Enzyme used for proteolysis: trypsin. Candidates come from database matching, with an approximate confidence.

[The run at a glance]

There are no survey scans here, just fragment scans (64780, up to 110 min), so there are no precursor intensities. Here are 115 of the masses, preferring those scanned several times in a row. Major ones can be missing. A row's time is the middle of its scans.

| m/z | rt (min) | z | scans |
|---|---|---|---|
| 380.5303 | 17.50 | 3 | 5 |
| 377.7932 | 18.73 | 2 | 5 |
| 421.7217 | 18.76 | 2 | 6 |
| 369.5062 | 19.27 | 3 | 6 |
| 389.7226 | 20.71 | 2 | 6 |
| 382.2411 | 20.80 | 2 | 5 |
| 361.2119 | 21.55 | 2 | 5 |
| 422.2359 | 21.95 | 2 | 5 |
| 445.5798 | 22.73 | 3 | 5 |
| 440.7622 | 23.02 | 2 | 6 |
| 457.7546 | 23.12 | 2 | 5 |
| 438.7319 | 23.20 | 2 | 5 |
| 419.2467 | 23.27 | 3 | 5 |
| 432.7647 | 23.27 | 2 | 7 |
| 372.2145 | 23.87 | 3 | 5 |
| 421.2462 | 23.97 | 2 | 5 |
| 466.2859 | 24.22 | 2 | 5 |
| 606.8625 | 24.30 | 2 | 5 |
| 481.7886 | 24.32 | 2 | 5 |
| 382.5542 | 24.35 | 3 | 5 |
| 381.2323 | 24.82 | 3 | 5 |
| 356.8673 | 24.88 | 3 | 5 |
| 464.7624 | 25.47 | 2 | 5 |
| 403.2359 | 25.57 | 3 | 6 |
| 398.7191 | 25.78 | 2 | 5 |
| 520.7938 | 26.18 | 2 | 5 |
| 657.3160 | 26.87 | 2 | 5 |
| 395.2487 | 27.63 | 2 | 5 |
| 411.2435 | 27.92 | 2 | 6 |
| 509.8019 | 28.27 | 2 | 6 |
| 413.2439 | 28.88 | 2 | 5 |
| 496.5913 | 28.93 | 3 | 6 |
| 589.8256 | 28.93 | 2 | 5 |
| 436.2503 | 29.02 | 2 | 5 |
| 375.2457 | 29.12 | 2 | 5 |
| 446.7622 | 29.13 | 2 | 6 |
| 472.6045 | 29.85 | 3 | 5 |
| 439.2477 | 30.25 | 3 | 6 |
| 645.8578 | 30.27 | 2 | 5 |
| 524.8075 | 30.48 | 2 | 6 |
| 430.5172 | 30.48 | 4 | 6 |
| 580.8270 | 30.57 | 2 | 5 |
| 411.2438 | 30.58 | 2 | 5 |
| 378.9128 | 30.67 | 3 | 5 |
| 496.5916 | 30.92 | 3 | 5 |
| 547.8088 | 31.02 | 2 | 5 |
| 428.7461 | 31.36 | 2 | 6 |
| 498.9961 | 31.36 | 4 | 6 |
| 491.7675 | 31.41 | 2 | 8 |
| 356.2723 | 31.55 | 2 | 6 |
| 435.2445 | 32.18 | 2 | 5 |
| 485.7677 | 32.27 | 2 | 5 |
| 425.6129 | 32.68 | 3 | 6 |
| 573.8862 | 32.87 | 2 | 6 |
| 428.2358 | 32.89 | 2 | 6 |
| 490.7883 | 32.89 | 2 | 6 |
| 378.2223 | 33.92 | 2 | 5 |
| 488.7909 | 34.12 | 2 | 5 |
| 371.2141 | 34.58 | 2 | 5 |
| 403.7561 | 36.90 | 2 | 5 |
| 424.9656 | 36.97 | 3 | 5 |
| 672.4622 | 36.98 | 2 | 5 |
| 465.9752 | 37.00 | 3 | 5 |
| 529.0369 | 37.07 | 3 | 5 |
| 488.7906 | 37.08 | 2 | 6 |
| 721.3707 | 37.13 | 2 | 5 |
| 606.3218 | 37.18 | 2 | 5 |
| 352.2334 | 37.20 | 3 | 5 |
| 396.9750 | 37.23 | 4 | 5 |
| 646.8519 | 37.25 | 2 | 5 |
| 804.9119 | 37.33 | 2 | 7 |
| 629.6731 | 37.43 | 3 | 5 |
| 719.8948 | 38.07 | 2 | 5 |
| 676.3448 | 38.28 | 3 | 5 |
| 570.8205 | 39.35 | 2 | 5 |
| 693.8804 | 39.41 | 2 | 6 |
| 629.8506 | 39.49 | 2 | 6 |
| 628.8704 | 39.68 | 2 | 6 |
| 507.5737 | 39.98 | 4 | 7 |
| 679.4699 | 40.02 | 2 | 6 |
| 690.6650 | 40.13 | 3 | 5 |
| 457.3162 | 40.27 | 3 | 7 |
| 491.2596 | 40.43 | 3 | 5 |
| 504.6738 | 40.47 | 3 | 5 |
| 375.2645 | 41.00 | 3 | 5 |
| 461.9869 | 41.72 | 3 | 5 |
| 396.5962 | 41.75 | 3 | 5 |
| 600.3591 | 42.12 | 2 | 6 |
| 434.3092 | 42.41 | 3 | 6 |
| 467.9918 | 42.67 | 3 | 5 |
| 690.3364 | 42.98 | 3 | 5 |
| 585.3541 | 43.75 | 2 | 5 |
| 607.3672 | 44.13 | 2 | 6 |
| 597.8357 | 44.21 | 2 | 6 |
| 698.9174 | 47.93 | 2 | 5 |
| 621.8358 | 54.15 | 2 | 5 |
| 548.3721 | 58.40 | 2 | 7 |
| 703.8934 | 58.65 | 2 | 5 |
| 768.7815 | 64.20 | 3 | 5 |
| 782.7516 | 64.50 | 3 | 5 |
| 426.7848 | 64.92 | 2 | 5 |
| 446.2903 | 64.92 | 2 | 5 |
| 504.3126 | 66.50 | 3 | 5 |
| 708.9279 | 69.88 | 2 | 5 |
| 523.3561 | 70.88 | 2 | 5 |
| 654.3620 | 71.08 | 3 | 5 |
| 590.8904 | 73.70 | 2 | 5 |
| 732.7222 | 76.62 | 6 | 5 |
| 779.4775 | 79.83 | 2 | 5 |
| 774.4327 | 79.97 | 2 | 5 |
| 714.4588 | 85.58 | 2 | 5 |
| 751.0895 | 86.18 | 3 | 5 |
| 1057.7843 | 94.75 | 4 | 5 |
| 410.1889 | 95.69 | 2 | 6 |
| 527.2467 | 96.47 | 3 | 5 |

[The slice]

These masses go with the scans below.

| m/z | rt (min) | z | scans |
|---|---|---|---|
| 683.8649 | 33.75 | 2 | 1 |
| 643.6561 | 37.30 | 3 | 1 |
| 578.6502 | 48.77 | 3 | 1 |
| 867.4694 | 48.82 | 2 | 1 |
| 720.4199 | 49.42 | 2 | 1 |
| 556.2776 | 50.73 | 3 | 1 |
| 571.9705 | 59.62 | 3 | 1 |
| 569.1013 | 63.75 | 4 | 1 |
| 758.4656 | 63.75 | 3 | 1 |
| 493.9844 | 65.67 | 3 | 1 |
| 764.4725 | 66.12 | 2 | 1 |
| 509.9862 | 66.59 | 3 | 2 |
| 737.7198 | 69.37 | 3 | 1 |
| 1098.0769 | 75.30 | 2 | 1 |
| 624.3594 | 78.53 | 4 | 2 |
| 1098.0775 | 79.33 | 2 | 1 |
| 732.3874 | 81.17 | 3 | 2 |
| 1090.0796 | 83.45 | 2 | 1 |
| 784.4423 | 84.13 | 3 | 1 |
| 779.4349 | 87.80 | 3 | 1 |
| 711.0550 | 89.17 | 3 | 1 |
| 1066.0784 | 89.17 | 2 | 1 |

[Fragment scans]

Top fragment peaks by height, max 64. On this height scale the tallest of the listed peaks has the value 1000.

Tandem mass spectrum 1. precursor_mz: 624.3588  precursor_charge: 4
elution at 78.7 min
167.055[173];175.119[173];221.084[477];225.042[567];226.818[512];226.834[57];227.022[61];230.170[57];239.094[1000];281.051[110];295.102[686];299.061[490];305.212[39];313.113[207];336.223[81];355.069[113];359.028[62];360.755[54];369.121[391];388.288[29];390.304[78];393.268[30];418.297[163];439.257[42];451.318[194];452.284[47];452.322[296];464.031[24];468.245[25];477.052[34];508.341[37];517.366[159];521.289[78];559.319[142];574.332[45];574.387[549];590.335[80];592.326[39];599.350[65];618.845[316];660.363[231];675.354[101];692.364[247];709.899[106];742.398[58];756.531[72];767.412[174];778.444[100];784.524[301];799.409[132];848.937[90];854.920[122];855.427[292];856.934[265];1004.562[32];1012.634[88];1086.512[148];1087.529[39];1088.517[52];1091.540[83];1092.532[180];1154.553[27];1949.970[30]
Fragment ions: y1 +R at 175.119, y3²⁺ +LK[TMTpro] at 360.755, y8²⁺ at 590.335, y9²⁺ +G at 618.845, y10²⁺ +M[Oxidation] at 692.364, y12²⁺ +DV at 799.409, b1 +[TMTpro]-L at 418.297, b2 +V at 517.366, b3 +G at 574.387, b5 +PL at 784.524, b7 +ID at 1012.634, y6-NH3 at 1004.562, y10-CH4SO²⁺ at 660.363, y12-CH4SO²⁺ at 767.412, a1 at 390.304, a5 at 756.531, internal PLID at 439.257, whole tag at 305.212
ID: [TMTpro]-LVGPLIDVM[Oxidation]GSAGEDLK[TMTpro]R
Certainty: confident

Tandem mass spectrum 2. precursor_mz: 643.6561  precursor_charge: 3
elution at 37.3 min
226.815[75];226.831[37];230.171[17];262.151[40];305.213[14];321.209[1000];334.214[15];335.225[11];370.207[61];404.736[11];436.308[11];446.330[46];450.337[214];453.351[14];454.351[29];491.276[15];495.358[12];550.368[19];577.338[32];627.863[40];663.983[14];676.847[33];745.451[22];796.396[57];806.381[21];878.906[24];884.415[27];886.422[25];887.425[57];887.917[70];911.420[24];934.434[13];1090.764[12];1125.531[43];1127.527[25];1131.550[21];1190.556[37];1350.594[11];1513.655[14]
Fragment ions: y2 +SR at 262.151, y6 at 806.381, y7 +Q at 934.434, y9 +QQ at 1190.556, b3²⁺ +[TMTpro]-RYD at 370.207, b8²⁺ at 676.847, whole tag at 305.213
ID: [TMTpro]-RYDQQQTQWESR
Certainty: fairly confident

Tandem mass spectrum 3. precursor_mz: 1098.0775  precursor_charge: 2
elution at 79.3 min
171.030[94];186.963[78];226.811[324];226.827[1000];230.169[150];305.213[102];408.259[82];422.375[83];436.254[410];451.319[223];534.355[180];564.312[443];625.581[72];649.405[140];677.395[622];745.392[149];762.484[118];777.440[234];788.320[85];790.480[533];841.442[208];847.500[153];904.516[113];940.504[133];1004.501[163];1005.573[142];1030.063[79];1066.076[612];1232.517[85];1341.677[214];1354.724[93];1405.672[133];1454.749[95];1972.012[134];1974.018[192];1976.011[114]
Fragment ions: y1 +K[TMTpro] at 451.319, y5 at 841.442, y6 +Y at 1004.501, y10 at 1405.672, b1 +[TMTpro]-M at 436.254, b2 +Q at 564.312, b3 +L at 677.395, b4 +I at 790.480, b5 +G at 847.500, b6 +G at 904.516, b7 +T at 1005.573, b9 +WY at 1354.724, y2-CH4SO at 534.355, y5-CH4SO at 777.440, y6-CH4SO at 940.504, y10-CH4SO at 1341.677, y11-CH4SO at 1454.749, a1 at 408.259, a3 at 649.405, a4 at 762.484, prec-CH4SO²⁺ at 1066.076, whole tag at 305.213
ID: [TMTpro]-MQLIGGTWYGGEM[Oxidation]K[TMTpro]
Certainty: confident

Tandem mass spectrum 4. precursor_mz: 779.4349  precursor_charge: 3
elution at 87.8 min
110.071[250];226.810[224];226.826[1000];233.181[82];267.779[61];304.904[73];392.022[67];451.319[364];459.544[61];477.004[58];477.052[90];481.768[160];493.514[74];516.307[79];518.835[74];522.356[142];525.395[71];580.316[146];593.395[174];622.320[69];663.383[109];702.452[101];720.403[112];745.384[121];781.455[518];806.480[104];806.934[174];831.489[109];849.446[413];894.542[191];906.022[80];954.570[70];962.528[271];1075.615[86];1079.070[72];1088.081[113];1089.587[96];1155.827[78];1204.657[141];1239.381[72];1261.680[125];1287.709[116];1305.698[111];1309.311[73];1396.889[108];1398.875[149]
Fragment ions: y1 +K[TMTpro] at 451.319, y2 +A at 522.356, y3 +A at 593.395, y5 +GM at 781.455, y6 +L at 894.542, y7²⁺ +H at 516.307, y9 +ET at 1261.680, b3 +[TMTpro]-MNI at 663.383, b4 +G at 720.403, b5 +Q[Deamidated] at 849.446, b6 +I at 962.528, b7 +L at 1075.615, b8 +E at 1204.657, b9 +T at 1305.698, b12²⁺ +HLG at 806.934, imm H at 110.071
ID: [TMTpro]-MNIGQ[Deamidated]ILETHLGMAAK[TMTpro]
Certainty: confident

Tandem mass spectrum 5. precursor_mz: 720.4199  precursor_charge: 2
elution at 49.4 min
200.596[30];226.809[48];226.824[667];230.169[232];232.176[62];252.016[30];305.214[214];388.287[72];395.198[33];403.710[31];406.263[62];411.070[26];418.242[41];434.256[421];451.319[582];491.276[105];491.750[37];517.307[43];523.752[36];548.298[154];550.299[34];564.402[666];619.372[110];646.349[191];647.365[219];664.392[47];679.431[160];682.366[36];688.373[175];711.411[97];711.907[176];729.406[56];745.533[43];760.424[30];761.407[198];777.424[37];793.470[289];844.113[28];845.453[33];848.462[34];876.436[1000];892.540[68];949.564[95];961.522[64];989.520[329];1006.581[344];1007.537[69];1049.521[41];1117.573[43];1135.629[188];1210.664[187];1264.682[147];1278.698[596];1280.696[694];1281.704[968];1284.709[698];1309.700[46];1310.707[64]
Fragment ions: y1 +K[TMTpro] at 451.319, y2 +L at 564.402, y3 +D at 679.431, y4 +N at 793.470, y5 +V at 892.540, y6 +G at 949.564, y7 +G at 1006.581, b1 +[TMTpro]-E at 434.256, b2 +G at 491.276, b3 +G at 548.298, b4 +V at 647.365, b5 +N at 761.407, b6 +D at 876.436, b7 +L at 989.520, a1 at 406.263, a4 at 619.372, a7 at 961.522, prec-H2O²⁺ at 711.411, prec-NH3²⁺ at 711.907, whole tag at 305.214
ID: [TMTpro]-EGGVNDLK[TMTpro]
Certainty: confident

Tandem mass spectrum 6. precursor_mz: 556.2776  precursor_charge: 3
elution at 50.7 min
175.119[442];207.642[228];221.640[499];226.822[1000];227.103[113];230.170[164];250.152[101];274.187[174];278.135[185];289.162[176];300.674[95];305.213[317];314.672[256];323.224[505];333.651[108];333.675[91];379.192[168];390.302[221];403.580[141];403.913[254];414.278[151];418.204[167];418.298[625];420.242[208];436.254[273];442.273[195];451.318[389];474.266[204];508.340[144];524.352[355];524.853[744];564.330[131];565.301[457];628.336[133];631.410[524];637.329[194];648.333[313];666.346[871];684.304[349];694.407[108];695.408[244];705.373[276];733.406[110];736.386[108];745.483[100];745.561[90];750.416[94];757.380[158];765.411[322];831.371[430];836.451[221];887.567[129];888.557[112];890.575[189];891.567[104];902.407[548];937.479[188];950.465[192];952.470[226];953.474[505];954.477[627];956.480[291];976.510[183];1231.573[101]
Fragment ions: y1 +R at 175.119, y2 +N at 289.162, y3 +E at 418.204, y4²⁺ +H at 278.135, y5 +E at 684.304, y6 +F at 831.371, y7 +A at 902.407, y10 +ETV at 1231.573, b1 +[TMTpro]-M at 436.254, b2 +E at 565.301, b3 +T at 666.346, b4 +V at 765.411, b5 +A at 836.451, y5-H2O²⁺ at 333.651, b3-H2O at 648.333, whole tag at 305.213
ID: [TMTpro]-METVAFEHENR
Certainty: confident

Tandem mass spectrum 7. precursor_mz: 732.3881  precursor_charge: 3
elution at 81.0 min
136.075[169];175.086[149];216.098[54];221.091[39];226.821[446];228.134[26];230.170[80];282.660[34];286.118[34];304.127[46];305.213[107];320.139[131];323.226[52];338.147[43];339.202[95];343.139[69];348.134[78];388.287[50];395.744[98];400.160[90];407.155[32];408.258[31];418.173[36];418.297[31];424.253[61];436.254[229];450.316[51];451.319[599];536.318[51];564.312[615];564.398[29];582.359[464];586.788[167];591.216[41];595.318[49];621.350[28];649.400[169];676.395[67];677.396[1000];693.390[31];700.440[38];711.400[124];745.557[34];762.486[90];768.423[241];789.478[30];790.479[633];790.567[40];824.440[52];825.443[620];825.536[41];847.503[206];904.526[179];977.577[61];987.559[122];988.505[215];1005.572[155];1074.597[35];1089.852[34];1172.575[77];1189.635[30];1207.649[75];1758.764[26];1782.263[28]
Same neutral mass as scan 3, in a different charge state, but 2 min later. A modification may sit on another residue here, which would move the fragments between the two sites. Recurring here: that scan's b1, b2, b3, b4, b5, b6, b7 and y1.
Fragment ions: y1 +K[TMTpro] at 451.319, y2 +M at 582.359, y3 +E at 711.400, y4 +G at 768.423, y5 +G at 825.443, y6 +Y at 988.505, b1 +[TMTpro]-M at 436.254, b2 +Q at 564.312, b3 +L at 677.396, b4 +I at 790.479, b5 +G at 847.503, b6 +G at 904.526, b7 +T at 1005.572, b8 +W[Oxidation] at 1207.649, y3-H2O at 693.390, y7-H2O at 1172.575, y7-H2O²⁺ at 586.788, b7-H2O at 987.559, b8-H2O at 1189.635, a1 at 408.258, a2 at 536.318, a3 at 649.400, a4 at 762.486, a7 at 977.577, internal GGT at 216.098, internal YG at 221.091, internal IGG at 228.134, internal TW[Oxidation]-H2O at 286.118, internal TW[Oxidation] at 304.127, internal YGGE at 407.155, internal GGTW[Oxidation] at 418.173, imm Y at 136.075, whole tag at 305.213
ID: [TMTpro]-MQLIGGTW[Oxidation]YGGEMK[TMTpro]
Certainty: confident

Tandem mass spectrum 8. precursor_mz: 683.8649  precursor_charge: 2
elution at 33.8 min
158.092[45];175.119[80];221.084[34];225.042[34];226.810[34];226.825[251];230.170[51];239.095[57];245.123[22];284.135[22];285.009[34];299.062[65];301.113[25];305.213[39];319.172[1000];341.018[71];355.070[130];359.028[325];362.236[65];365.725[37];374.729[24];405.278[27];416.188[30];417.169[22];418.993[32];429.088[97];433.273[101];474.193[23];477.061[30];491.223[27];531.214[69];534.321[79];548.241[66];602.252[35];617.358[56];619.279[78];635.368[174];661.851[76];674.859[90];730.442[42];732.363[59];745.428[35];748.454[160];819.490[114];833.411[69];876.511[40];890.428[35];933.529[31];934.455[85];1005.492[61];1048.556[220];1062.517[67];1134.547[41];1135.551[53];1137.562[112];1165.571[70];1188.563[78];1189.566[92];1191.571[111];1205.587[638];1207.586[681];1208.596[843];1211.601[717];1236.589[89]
Fragment ions: y1 +R at 175.119, y3 +GS at 319.172, y5 +GD at 491.223, y6 +G at 548.241, y7 +A at 619.279, y8 +I at 732.363, y9 +T at 833.411, y10 +T at 934.455, y11 +A at 1005.492, b1 +[TMTpro]-G at 362.236, b2 +A at 433.273, b3 +T at 534.321, b4 +T at 635.368, b5 +I at 748.454, b6 +A at 819.490, b7 +G at 876.511, b8 +G at 933.529, b9 +D at 1048.556, y1-NH3 at 158.092, y2-NH3 at 245.123, y4-H2O at 416.188, y4-NH3 at 417.169, y5-NH3 at 474.193, y6-NH3 at 531.214, y7-NH3 at 602.252, b4-H2O at 617.358, b5-H2O at 730.442, a2 at 405.278, prec-H2O²⁺ at 674.859, internal AGGD at 301.113, whole tag at 305.213
ID: [TMTpro]-GATTIAGGDGSR
Certainty: confident

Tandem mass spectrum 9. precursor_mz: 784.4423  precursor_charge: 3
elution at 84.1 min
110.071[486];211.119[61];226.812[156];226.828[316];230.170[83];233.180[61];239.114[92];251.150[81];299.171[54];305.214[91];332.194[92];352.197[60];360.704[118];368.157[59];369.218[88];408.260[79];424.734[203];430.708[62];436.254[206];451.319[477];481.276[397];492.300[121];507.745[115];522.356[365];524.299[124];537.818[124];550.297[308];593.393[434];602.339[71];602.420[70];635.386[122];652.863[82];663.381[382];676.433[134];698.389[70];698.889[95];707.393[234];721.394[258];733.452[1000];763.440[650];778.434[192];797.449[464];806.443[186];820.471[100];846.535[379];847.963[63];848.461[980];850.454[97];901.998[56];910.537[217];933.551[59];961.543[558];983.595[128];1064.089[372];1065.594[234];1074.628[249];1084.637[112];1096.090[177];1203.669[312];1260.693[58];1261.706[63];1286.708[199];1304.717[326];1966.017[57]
Compared with scan 4, the neutral mass is about 15.02 Da heavier. Recurring here: that scan's b3, y1, y2 and y3.
Fragment ions: y1 +K[TMTpro] at 451.319, y2 +A at 522.356, y3 +A at 593.393, y5 +GM[Oxidation] at 797.449, y6 +L at 910.537, y7²⁺ +H at 524.299, b1 +[TMTpro]-M at 436.254, b2 +N at 550.297, b3 +I at 663.381, b5 +GQ at 848.461, b6 +I at 961.543, b7 +L at 1074.628, b8 +E at 1203.669, b9 +T at 1304.717, b10²⁺ +H at 721.394, b12²⁺ +LG at 806.443, y4-CH4SO at 676.433, y5-CH4SO at 733.452, y6-CH4SO at 846.535, y7-CH4SO at 983.595, y7-CH4SO²⁺ at 492.300, y8-CH4SO at 1084.637, b9-H2O at 1286.708, a1 at 408.260, a3 at 635.386, a5 at 820.471, a6 at 933.551, prec-H2O³⁺ at 778.434, internal TH-CO at 211.119, internal TH at 239.114, internal HL at 251.150, internal IGQ at 299.171, internal THL at 352.197, internal ETH at 368.157, imm H at 110.071, whole tag at 305.214
ID: [TMTpro]-MNIGQILETHLGM[Oxidation]AAK[TMTpro]
Certainty: confident

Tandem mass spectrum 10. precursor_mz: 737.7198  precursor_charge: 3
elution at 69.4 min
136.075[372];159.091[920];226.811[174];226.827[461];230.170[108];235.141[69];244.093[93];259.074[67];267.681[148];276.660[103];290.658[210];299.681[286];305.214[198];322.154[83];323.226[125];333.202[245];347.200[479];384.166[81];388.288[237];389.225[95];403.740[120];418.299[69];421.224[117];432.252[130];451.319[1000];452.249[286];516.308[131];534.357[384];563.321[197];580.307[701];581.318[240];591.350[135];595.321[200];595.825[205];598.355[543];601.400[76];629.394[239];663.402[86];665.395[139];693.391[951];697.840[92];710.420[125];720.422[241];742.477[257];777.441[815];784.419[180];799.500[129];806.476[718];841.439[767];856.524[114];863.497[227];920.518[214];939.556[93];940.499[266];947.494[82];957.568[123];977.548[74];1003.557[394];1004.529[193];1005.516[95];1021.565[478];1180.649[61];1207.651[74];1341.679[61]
Against scan 7, the neutral mass is about 16.00 Da heavier. Recurring here: that scan's b8 and y1. Shifted by that mass: that scan's b1 to 452.249, b2 to 580.307, b3 to 693.391, b4 to 806.476, b5 to 863.497.
Fragment ions: y1 +K[TMTpro] at 451.319, y2 +M[Oxidation] at 598.355, y2²⁺ at 299.681, y4 +GE at 784.419, y5 +G at 841.439, y5²⁺ at 421.224, b1 +[TMTpro]-M[Oxidation] at 452.249, b2 +Q at 580.307, b3 +L at 693.391, b4 +I at 806.476, b5 +G at 863.497, b6 +G at 920.518, b7 +T at 1021.565, b8 +W at 1207.651, y2-CH4SO at 534.357, y2-CH4SO²⁺ at 267.681, y3-CH4SO at 663.402, y4-CH4SO at 720.422, y5-CH4SO at 777.441, y5-CH4SO²⁺ at 389.225, y6-CH4SO at 940.499, y10-CH4SO at 1341.679, b2-CH4SO at 516.308, b3-CH4SO at 629.394, b4-CH4SO at 742.477, b5-CH4SO at 799.500, b6-CH4SO at 856.524, b7-CH4SO at 957.568, b7-H2O at 1003.557, a3 at 665.395, internal GGE at 244.093, imm Y at 136.075, imm W at 159.091, whole tag at 305.214
ID: [TMTpro]-M[Oxidation]QLIGGTWYGGEM[Oxidation]K[TMTpro]
Certainty: confident

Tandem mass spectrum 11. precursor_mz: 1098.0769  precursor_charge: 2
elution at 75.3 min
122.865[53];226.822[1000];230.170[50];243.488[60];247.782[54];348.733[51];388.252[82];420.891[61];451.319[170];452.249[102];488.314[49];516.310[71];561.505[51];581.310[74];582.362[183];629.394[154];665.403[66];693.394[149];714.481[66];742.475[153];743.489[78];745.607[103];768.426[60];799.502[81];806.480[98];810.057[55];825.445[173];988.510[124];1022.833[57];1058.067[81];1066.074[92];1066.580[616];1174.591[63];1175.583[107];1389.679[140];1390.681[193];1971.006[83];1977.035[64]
Same neutral mass as scan 7, at another charge, but 6 min earlier. A modification may sit on another residue here, which would move the fragments between the two sites. Recurring here: that scan's y1, y2, y4, y5 and y6.
Fragment ions: y1 +K[TMTpro] at 451.319, y2 +M at 582.362, y4 +GE at 768.426, y5 +G at 825.445, y6 +Y at 988.510, y7 +W at 1174.591, y10 +GGT at 1389.679, b1 +[TMTpro]-M[Oxidation] at 452.249, b3 +QL at 693.394, b4 +I at 806.480, b2-CH4SO at 516.310, b3-CH4SO at 629.394, b4-CH4SO at 742.475, b5-CH4SO at 799.502, a3 at 665.403, prec-CH4SO²⁺ at 1066.074, y10+i at 1390.681
ID: [TMTpro]-M[Oxidation]QLIGGTWYGGEMK[TMTpro]
Certainty: confident

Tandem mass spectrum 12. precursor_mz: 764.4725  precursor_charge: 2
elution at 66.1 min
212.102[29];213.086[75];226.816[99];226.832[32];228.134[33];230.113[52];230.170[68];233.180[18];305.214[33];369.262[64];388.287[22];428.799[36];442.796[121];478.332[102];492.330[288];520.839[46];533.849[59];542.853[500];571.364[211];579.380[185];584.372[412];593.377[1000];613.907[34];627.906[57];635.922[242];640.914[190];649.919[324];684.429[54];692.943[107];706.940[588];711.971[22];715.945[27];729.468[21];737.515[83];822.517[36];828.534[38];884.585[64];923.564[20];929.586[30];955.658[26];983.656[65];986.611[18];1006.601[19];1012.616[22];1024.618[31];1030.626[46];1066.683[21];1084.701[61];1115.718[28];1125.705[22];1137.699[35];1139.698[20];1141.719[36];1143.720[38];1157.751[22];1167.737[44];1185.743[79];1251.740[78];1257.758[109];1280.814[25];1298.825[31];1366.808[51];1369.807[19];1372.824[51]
Fragment ions: y2 +NP at 230.113, b1 +[TMTpro]-K[TMTpro] at 737.515, b2 +F at 884.585, b3 +V at 983.656, b4 +T at 1084.701, b4²⁺ at 542.853, b5 +T at 1185.743, b5²⁺ at 593.377, b6 +I at 1298.825, b6²⁺ at 649.919, b7²⁺ +N at 706.940, y2-H2O at 212.102, y2-NH3 at 213.086, b4-H2O at 1066.683, b4-H2O²⁺ at 533.849, b5-H2O at 1167.737, b5-H2O²⁺ at 584.372, b6-H2O at 1280.814, b6-H2O²⁺ at 640.914, a3 at 955.658, a5 at 1157.751, internal IN at 228.134, whole tag at 305.214
ID: [TMTpro]-K[TMTpro]FVTTINP
Certainty: confident

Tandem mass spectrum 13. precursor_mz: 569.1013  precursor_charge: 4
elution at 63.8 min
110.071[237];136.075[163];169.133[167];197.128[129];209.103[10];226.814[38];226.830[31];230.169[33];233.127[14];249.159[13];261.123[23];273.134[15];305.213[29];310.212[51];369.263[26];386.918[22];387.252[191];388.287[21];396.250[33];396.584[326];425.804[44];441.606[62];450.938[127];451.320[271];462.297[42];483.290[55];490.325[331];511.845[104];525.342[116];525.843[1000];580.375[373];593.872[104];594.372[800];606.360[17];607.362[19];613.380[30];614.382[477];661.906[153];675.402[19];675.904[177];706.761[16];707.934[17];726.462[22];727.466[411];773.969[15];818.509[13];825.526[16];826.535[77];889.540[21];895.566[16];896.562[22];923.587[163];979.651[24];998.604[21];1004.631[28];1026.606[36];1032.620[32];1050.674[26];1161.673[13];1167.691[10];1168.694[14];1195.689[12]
Fragment ions: y1 +K[TMTpro] at 451.320, y2 +Y at 614.382, y3 +L at 727.466, y4 +V at 826.535, y5 +P at 923.587, y5²⁺ at 462.297, b1²⁺ +[TMTpro]-K[TMTpro] at 369.263, b2²⁺ +L at 425.804, b3 +E at 979.651, b3²⁺ at 490.325, b4 +A at 1050.674, b4²⁺ at 525.843, b5²⁺ +H at 594.372, b5³⁺ at 396.584, b6²⁺ +Y at 675.904, b6³⁺ at 450.938, b7³⁺ +P at 483.290, b8²⁺ +V at 773.969, internal PV-CO at 169.133, internal PV at 197.128, internal AH at 209.103, internal YP-CO at 233.127, internal YP at 261.123, internal PVL at 310.212, imm H at 110.071, imm Y at 136.075, whole tag at 305.213
ID: [TMTpro]-K[TMTpro]LEAHYPVLYK[TMTpro]
Certainty: confident

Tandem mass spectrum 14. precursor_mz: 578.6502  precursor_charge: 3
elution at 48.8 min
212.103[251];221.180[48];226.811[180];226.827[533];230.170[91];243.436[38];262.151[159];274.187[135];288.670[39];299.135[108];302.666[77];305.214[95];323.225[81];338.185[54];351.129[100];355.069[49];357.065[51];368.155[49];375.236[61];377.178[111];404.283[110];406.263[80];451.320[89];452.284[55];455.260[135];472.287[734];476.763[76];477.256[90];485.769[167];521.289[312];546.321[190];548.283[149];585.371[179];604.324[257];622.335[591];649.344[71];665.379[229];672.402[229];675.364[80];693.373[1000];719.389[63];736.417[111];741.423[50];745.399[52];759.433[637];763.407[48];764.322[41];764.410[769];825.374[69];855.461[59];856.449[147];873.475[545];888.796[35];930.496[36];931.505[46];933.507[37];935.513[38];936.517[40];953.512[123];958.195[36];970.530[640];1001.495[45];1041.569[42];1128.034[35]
Fragment ions: y2 +VR at 274.187, y3 +T at 375.236, y4 +P at 472.287, y5 +L at 585.371, y6 +S at 672.402, y7 +S at 759.433, y8 +N at 873.475, y9 +P at 970.530, y9²⁺ at 485.769, y10 +A at 1041.569, b1 +[TMTpro]-T at 406.263, b2 +D at 521.289, b3 +T at 622.335, b4 +A at 693.373, b5 +A at 764.410, y4-NH3 at 455.260, y7-H2O at 741.423, y8-H2O at 855.461, y8-NH3 at 856.449, y9-NH3 at 953.512, y9-H2O²⁺ at 476.763, y9-NH3²⁺ at 477.256, b3-H2O at 604.324, b4-H2O at 675.364, a4 at 665.379, a5 at 736.417, internal PN at 212.103, internal PNS at 299.135, whole tag at 305.214
ID: [TMTpro]-TDTAAPNSSLPTVR
Certainty: confident

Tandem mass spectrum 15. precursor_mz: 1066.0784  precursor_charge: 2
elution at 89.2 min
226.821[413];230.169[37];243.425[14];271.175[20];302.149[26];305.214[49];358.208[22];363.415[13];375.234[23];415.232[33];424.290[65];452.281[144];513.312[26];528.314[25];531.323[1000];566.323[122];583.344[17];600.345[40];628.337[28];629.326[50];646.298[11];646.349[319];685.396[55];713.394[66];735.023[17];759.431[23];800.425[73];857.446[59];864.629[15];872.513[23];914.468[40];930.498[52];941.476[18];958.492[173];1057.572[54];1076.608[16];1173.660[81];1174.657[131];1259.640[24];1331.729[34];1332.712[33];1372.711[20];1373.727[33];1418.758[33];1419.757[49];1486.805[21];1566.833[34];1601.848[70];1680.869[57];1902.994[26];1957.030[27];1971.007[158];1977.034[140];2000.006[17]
Fragment ions: y3 +SLR at 375.234, y5 +GV at 531.323, y6 +N[Deamidated] at 646.349, y7 +I at 759.431, y8 +L at 872.513, y10 +GF at 1076.608, y11 +P at 1173.660, y13 +GT at 1331.729, y14 +S at 1418.758, b1 +[TMTpro]-F at 452.281, b2 +N at 566.323, b3 +F at 713.394, b4 +S at 800.425, b5 +G at 857.446, b6 +T at 958.492, b9 +PGF at 1259.640, b10 +L at 1372.711, b16 at 1957.030, y2-NH3 at 271.175, y3-NH3 at 358.208, y5-H2O at 513.312, y6-H2O at 628.337, y6-NH3 at 629.326, a1 at 424.290, a3 at 685.396, a6 at 930.498, prec-NH3²⁺ at 1057.572, internal PGF at 302.149, internal PGFL at 415.232, internal PGFLI at 528.314, whole tag at 305.214, y14+i at 1419.757
ID: [TMTpro]-FNFSGTPGFLIN[Deamidated]GVSLR
Certainty: confident

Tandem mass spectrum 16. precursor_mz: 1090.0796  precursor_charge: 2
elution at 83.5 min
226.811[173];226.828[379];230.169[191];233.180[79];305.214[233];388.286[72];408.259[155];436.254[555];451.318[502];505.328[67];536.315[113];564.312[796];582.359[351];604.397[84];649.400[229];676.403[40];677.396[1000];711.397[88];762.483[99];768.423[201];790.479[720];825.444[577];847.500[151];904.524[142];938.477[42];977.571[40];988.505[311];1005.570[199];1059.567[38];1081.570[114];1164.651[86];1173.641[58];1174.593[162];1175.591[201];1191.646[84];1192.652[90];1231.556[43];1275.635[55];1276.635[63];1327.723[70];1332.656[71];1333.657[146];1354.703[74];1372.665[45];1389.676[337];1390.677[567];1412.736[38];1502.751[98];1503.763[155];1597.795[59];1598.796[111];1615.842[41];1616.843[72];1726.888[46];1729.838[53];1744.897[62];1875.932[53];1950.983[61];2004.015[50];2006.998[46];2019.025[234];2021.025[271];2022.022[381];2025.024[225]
Compared with scan 11, the neutral mass is about 15.99 Da lighter. Recurring here: scan 11's y1, y2, y4, y5, y6, y7 and y10. Shifted by that mass: that scan's b1 to 436.254, b3 to 677.396, b4 to 790.479.
Fragment ions: y1 +K[TMTpro] at 451.318, y2 +M at 582.359, y3 +E at 711.397, y4 +G at 768.423, y5 +G at 825.444, y6 +Y at 988.505, y7 +W at 1174.593, y8 +T at 1275.635, y9 +G at 1332.656, y10 +G at 1389.676, y11 +I at 1502.751, y12 +L at 1615.842, b1 +[TMTpro]-M at 436.254, b2 +Q at 564.312, b3 +L at 677.396, b4 +I at 790.479, b5 +G at 847.500, b6 +G at 904.524, b7 +T at 1005.570, b8 +W at 1191.646, b9 +Y at 1354.703, b12 +GGE at 1597.795, y13-NH3 at 1726.888, b8-H2O at 1173.641, a1 at 408.259, a2 at 536.315, a3 at 649.400, a4 at 762.483, a7 at 977.571, prec-NH3²⁺ at 1081.570, whole tag at 305.214, y7+i at 1175.591, b8+i at 1192.652, y8+i at 1276.635, y10+i at 1390.677, y11+i at 1503.763, b12+i at 1598.796, y12+i at 1616.843
ID: [TMTpro]-MQLIGGTWYGGEMK[TMTpro]
Certainty: confident

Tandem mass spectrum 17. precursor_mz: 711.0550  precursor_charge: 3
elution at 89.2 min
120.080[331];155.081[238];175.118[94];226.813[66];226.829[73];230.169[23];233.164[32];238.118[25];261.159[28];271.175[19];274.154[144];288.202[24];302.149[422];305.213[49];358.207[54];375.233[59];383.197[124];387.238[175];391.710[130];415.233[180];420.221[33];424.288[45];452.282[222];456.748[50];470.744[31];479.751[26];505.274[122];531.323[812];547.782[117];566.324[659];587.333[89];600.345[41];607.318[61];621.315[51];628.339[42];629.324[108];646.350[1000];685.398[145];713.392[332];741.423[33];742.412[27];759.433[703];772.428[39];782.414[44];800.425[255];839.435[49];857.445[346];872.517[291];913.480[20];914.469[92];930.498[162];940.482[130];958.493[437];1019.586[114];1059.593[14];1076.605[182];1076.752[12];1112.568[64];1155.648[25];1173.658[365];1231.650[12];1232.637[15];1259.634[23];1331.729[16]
The same neutral mass as scan 15, at another charge and at about the same time. Recurring here: scan 15's y3, y5, y6, y7, y8, y10, y11 and y13.
Fragment ions: y1 +R at 175.118, y2 +L at 288.202, y3 +S at 375.233, y5 +GV at 531.323, y6 +N[Deamidated] at 646.350, y7 +I at 759.433, y8 +L at 872.517, y9 +F at 1019.586, y10 +G at 1076.605, y11 +P at 1173.658, y11²⁺ at 587.333, y13 +GT at 1331.729, b1 +[TMTpro]-F at 452.282, b2 +N at 566.324, b3 +F at 713.392, b4 +S at 800.425, b5 +G at 857.445, b6 +T at 958.493, b8 +PG at 1112.568, b9 +F at 1259.634, y2-NH3 at 271.175, y3-NH3 at 358.207, y6-H2O at 628.339, y6-NH3 at 629.324, y7-H2O at 741.423, y7-NH3 at 742.412, y11-H2O at 1155.648, b4-H2O at 782.414, b5-H2O at 839.435, b6-H2O at 940.482, a1 at 424.288, a3 at 685.398, a4 at 772.428, a6 at 930.498, internal PG at 155.081, internal FL-CO at 233.164, internal FL at 261.159, internal PGF at 302.149, internal PGFL at 415.233, imm F at 120.080, whole tag at 305.213
ID: [TMTpro]-FNFSGTPGFLIN[Deamidated]GVSLR
Certainty: confident

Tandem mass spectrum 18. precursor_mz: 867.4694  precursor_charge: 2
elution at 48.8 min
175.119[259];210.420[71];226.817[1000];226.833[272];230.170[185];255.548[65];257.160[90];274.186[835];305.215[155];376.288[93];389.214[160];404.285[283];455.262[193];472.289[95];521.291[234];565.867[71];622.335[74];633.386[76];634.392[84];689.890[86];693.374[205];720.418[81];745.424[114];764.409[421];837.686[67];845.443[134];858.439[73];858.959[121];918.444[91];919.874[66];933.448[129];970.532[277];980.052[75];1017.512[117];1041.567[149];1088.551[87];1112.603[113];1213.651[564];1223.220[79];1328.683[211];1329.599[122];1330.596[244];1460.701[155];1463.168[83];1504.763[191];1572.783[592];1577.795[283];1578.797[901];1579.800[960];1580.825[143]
The same neutral mass as scan 14, at another charge and at about the same time. The peaks in common include scan 14's b2, b3, b4, b5, y2, y4, y9 and y10.
Fragment ions: y1 +R at 175.119, y2 +V at 274.186, y4 +PT at 472.289, y9 at 970.532, y10 +A at 1041.567, y11 +A at 1112.603, y12 +T at 1213.651, y13 +D at 1328.683, b2 +[TMTpro]-TD at 521.291, b3 +T at 622.335, b4 +A at 693.374, b5 +A at 764.409, y2-NH3 at 257.160, y4-NH3 at 455.262, prec-NH3²⁺ at 858.959, whole tag at 305.215
ID: [TMTpro]-TDTAAPNSSLPTVR
Certainty: confident

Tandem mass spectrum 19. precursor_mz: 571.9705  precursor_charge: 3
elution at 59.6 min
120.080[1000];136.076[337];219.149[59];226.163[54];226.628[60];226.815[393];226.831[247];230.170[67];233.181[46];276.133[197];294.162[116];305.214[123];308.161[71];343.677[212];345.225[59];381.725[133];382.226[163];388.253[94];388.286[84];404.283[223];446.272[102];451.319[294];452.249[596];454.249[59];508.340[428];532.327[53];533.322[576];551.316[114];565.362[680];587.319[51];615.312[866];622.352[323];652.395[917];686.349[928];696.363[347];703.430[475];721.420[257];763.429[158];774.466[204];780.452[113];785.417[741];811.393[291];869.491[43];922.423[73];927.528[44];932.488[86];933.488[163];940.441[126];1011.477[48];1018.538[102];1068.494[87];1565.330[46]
Fragment ions: y3 +VAR at 345.225, y4 +T at 446.272, y6 +YS at 696.363, y7 +D at 811.393, y8 +E at 940.441, y9 +A at 1011.477, y10 +G at 1068.494, b1 +[TMTpro]-V at 404.283, b2 +E at 533.322, b4 +LG at 703.430, b5 +A at 774.466, b7 +ED at 1018.538, y8-H2O at 922.423, imm Y at 136.076, whole tag at 305.214
ID: [TMTpro]-VELGAEDYSTVAR
Certainty: confident
Probably mixed in: [TMTpro]-M[Oxidation]YAVFQSGGK[TMTpro], charge 3, m/z 571.32; its peaks: y1 at 451.319, y2 at 508.340, y3 at 565.362, b2 at 615.312, y4 at 652.395, b3 at 686.349, y5 at 780.452, b4 at 785.417, b5 at 932.488

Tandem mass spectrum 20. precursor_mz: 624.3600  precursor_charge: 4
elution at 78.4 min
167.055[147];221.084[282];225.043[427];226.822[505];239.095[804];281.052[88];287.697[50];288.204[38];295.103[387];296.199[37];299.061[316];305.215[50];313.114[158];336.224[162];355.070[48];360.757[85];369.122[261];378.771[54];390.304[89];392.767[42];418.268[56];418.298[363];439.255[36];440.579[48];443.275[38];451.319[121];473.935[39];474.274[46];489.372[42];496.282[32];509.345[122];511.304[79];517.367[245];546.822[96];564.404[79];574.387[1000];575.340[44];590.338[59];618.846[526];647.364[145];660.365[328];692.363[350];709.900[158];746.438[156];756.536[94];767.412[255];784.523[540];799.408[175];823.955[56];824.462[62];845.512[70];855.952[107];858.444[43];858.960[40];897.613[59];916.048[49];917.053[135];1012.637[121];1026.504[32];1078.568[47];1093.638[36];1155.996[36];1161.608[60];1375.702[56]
Same precursor as scan 1 and at about the same time. Recurring here: that scan's b3, b5, b7, y3²⁺, y8²⁺, y9²⁺, y10²⁺ and y12²⁺.
Fragment ions: y3²⁺ +LK[TMTpro]R at 360.757, y4²⁺ +D at 418.268, y6²⁺ +GE at 511.304, y7²⁺ +A at 546.822, y8²⁺ +S at 590.338, y9²⁺ +G at 618.846, y10²⁺ +M[Oxidation] at 692.363, y12²⁺ +DV at 799.408, y13²⁺ +I at 855.952, b1 +[TMTpro]-L at 418.298, b2 +V at 517.367, b3 +G at 574.387, b5 +PL at 784.523, b6 +I at 897.613, b7 +D at 1012.637, y5-NH3²⁺ at 474.274, y10-CH4SO²⁺ at 660.365, y12-CH4SO²⁺ at 767.412, y13-CH4SO²⁺ at 823.955, a1 at 390.304, a2 at 489.372, internal PLID at 439.255, whole tag at 305.215, y13-CH4SO²⁺+i at 824.462
ID: [TMTpro]-LVGPLIDVM[Oxidation]GSAGEDLK[TMTpro]R
Certainty: confident

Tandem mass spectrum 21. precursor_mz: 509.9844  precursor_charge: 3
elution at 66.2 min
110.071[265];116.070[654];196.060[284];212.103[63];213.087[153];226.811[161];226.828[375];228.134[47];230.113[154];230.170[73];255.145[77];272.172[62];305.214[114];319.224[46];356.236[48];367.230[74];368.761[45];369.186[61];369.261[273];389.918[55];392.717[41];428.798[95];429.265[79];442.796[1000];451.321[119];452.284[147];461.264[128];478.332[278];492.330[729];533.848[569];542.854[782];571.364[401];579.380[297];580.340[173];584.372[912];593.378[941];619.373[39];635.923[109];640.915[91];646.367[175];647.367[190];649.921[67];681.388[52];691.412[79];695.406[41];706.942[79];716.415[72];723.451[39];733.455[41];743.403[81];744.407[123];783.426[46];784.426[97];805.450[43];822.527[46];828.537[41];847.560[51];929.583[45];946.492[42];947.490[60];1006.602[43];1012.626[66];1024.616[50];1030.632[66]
The same neutral mass as scan 12, in a different charge state and at about the same time. The peaks in common include that scan's b4²⁺, b5²⁺, b6²⁺, b7²⁺ and y2.
Fragment ions: y1 +P at 116.070, y2 +N at 230.113, b1²⁺ +[TMTpro]-K[TMTpro] at 369.261, b2²⁺ +F at 442.796, b3²⁺ +V at 492.330, b4²⁺ +T at 542.854, b5²⁺ +T at 593.378, b6²⁺ +I at 649.921, b7²⁺ +N at 706.942, y2-H2O at 212.103, y2-NH3 at 213.087, b4-H2O²⁺ at 533.848, b5-H2O²⁺ at 584.372, b6-H2O²⁺ at 640.915, internal IN at 228.134, whole tag at 305.214
ID: [TMTpro]-K[TMTpro]FVTTINP
Certainty: confident
Probably mixed in: [TMTpro]-FQYHLFNPR, charge 3, m/z 509.28; its peaks: y2 at 272.172, b2 at 580.340, y5 at 646.367, b3 at 743.403, y6 at 783.426, y7 at 946.492

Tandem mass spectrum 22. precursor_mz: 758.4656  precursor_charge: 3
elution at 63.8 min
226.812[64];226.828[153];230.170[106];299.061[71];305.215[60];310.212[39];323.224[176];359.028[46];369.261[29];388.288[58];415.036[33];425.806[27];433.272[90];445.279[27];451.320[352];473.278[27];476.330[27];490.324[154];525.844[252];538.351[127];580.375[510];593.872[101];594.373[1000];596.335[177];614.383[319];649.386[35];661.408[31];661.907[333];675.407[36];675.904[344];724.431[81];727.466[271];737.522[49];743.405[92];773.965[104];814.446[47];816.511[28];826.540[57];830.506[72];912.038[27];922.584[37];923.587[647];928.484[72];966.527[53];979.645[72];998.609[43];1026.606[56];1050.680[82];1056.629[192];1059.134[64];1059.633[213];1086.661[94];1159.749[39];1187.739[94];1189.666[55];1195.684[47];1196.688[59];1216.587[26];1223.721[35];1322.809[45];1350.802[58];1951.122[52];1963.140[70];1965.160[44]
Same neutral mass as scan 13, in a different charge state and at about the same time. The peaks in common include scan 13's b5²⁺, b6²⁺, b8²⁺, y1, y2, y3, y4 and y5.
Fragment ions: y1 +K[TMTpro] at 451.320, y2 +Y at 614.383, y3 +L at 727.466, y4 +V at 826.540, y5 +P at 923.587, y6 +Y at 1086.661, y7 +H at 1223.721, b1 +[TMTpro]-K[TMTpro] at 737.522, b1²⁺ at 369.261, b2²⁺ +L at 425.806, b3 +E at 979.645, b3²⁺ at 490.324, b4 +A at 1050.680, b4²⁺ at 525.844, b5 +H at 1187.739, b5²⁺ at 594.373, b6 +Y at 1350.802, b6²⁺ at 675.904, b7²⁺ +P at 724.431, b8²⁺ +V at 773.965, b9²⁺ +L at 830.506, b10²⁺ +Y at 912.038, a5 at 1159.749, a6 at 1322.809, internal PVL at 310.212, internal YPVL at 473.278, whole tag at 305.215
ID: [TMTpro]-K[TMTpro]LEAHYPVLYK[TMTpro]
Certainty: confident

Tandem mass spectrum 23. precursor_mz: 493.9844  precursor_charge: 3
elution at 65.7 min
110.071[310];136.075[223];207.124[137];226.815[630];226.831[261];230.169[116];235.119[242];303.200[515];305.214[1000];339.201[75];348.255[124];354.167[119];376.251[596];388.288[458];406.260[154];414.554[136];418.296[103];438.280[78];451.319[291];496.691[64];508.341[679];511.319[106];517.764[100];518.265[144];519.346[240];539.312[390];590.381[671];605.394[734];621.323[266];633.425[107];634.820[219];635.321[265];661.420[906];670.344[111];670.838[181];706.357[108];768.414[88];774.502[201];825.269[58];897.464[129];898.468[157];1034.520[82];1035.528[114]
Fragment ions: y1 +K[TMTpro] at 451.319, y2 +G at 508.341, y3 +P at 605.394, y3²⁺ at 303.200, b1 +[TMTpro]-T at 406.260, b2 +L at 519.346, b3 +A at 590.381, b4 +A at 661.420, b5 +L at 774.502, a4 at 633.425, whole tag at 305.214
ID: [TMTpro]-TLAALTPGK[TMTpro]
Certainty: confident

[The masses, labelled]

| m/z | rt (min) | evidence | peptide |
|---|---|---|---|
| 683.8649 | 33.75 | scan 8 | [TMTpro]-GATTIAGGDGSR |
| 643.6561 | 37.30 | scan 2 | [TMTpro]-RYDQQQTQWESR |
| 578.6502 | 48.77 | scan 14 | [TMTpro]-TDTAAPNSSLPTVR |
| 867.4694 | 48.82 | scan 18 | [TMTpro]-TDTAAPNSSLPTVR |
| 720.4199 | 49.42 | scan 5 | [TMTpro]-EGGVNDLK[TMTpro] |
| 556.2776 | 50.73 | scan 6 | [TMTpro]-METVAFEHENR |
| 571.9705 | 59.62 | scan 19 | [TMTpro]-VELGAEDYSTVAR |
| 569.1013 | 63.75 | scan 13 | [TMTpro]-K[TMTpro]LEAHYPVLYK[TMTpro] |
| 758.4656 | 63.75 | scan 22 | [TMTpro]-K[TMTpro]LEAHYPVLYK[TMTpro] |
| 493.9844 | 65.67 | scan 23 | [TMTpro]-TLAALTPGK[TMTpro] |
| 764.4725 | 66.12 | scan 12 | [TMTpro]-K[TMTpro]FVTTINP |
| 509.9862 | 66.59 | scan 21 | [TMTpro]-K[TMTpro]FVTTINP |
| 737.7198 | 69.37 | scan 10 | [TMTpro]-M[Oxidation]QLIGGTWYGGEM[Oxidation]K[TMTpro] |
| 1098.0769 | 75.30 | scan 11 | [TMTpro]-M[Oxidation]QLIGGTWYGGEMK[TMTpro] |
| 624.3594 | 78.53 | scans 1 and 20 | [TMTpro]-LVGPLIDVM[Oxidation]GSAGEDLK[TMTpro]R |
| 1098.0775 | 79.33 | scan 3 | [TMTpro]-MQLIGGTWYGGEM[Oxidation]K[TMTpro] |
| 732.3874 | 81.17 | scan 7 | [TMTpro]-MQLIGGTW[Oxidation]YGGEMK[TMTpro] |
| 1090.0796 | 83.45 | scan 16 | [TMTpro]-MQLIGGTWYGGEMK[TMTpro] |
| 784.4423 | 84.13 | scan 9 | [TMTpro]-MNIGQILETHLGM[Oxidation]AAK[TMTpro] |
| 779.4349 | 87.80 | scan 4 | [TMTpro]-MNIGQ[Deamidated]ILETHLGMAAK[TMTpro] |
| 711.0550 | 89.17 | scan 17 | [TMTpro]-FNFSGTPGFLIN[Deamidated]GVSLR |
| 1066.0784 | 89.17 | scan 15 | [TMTpro]-FNFSGTPGFLIN[Deamidated]GVSLR |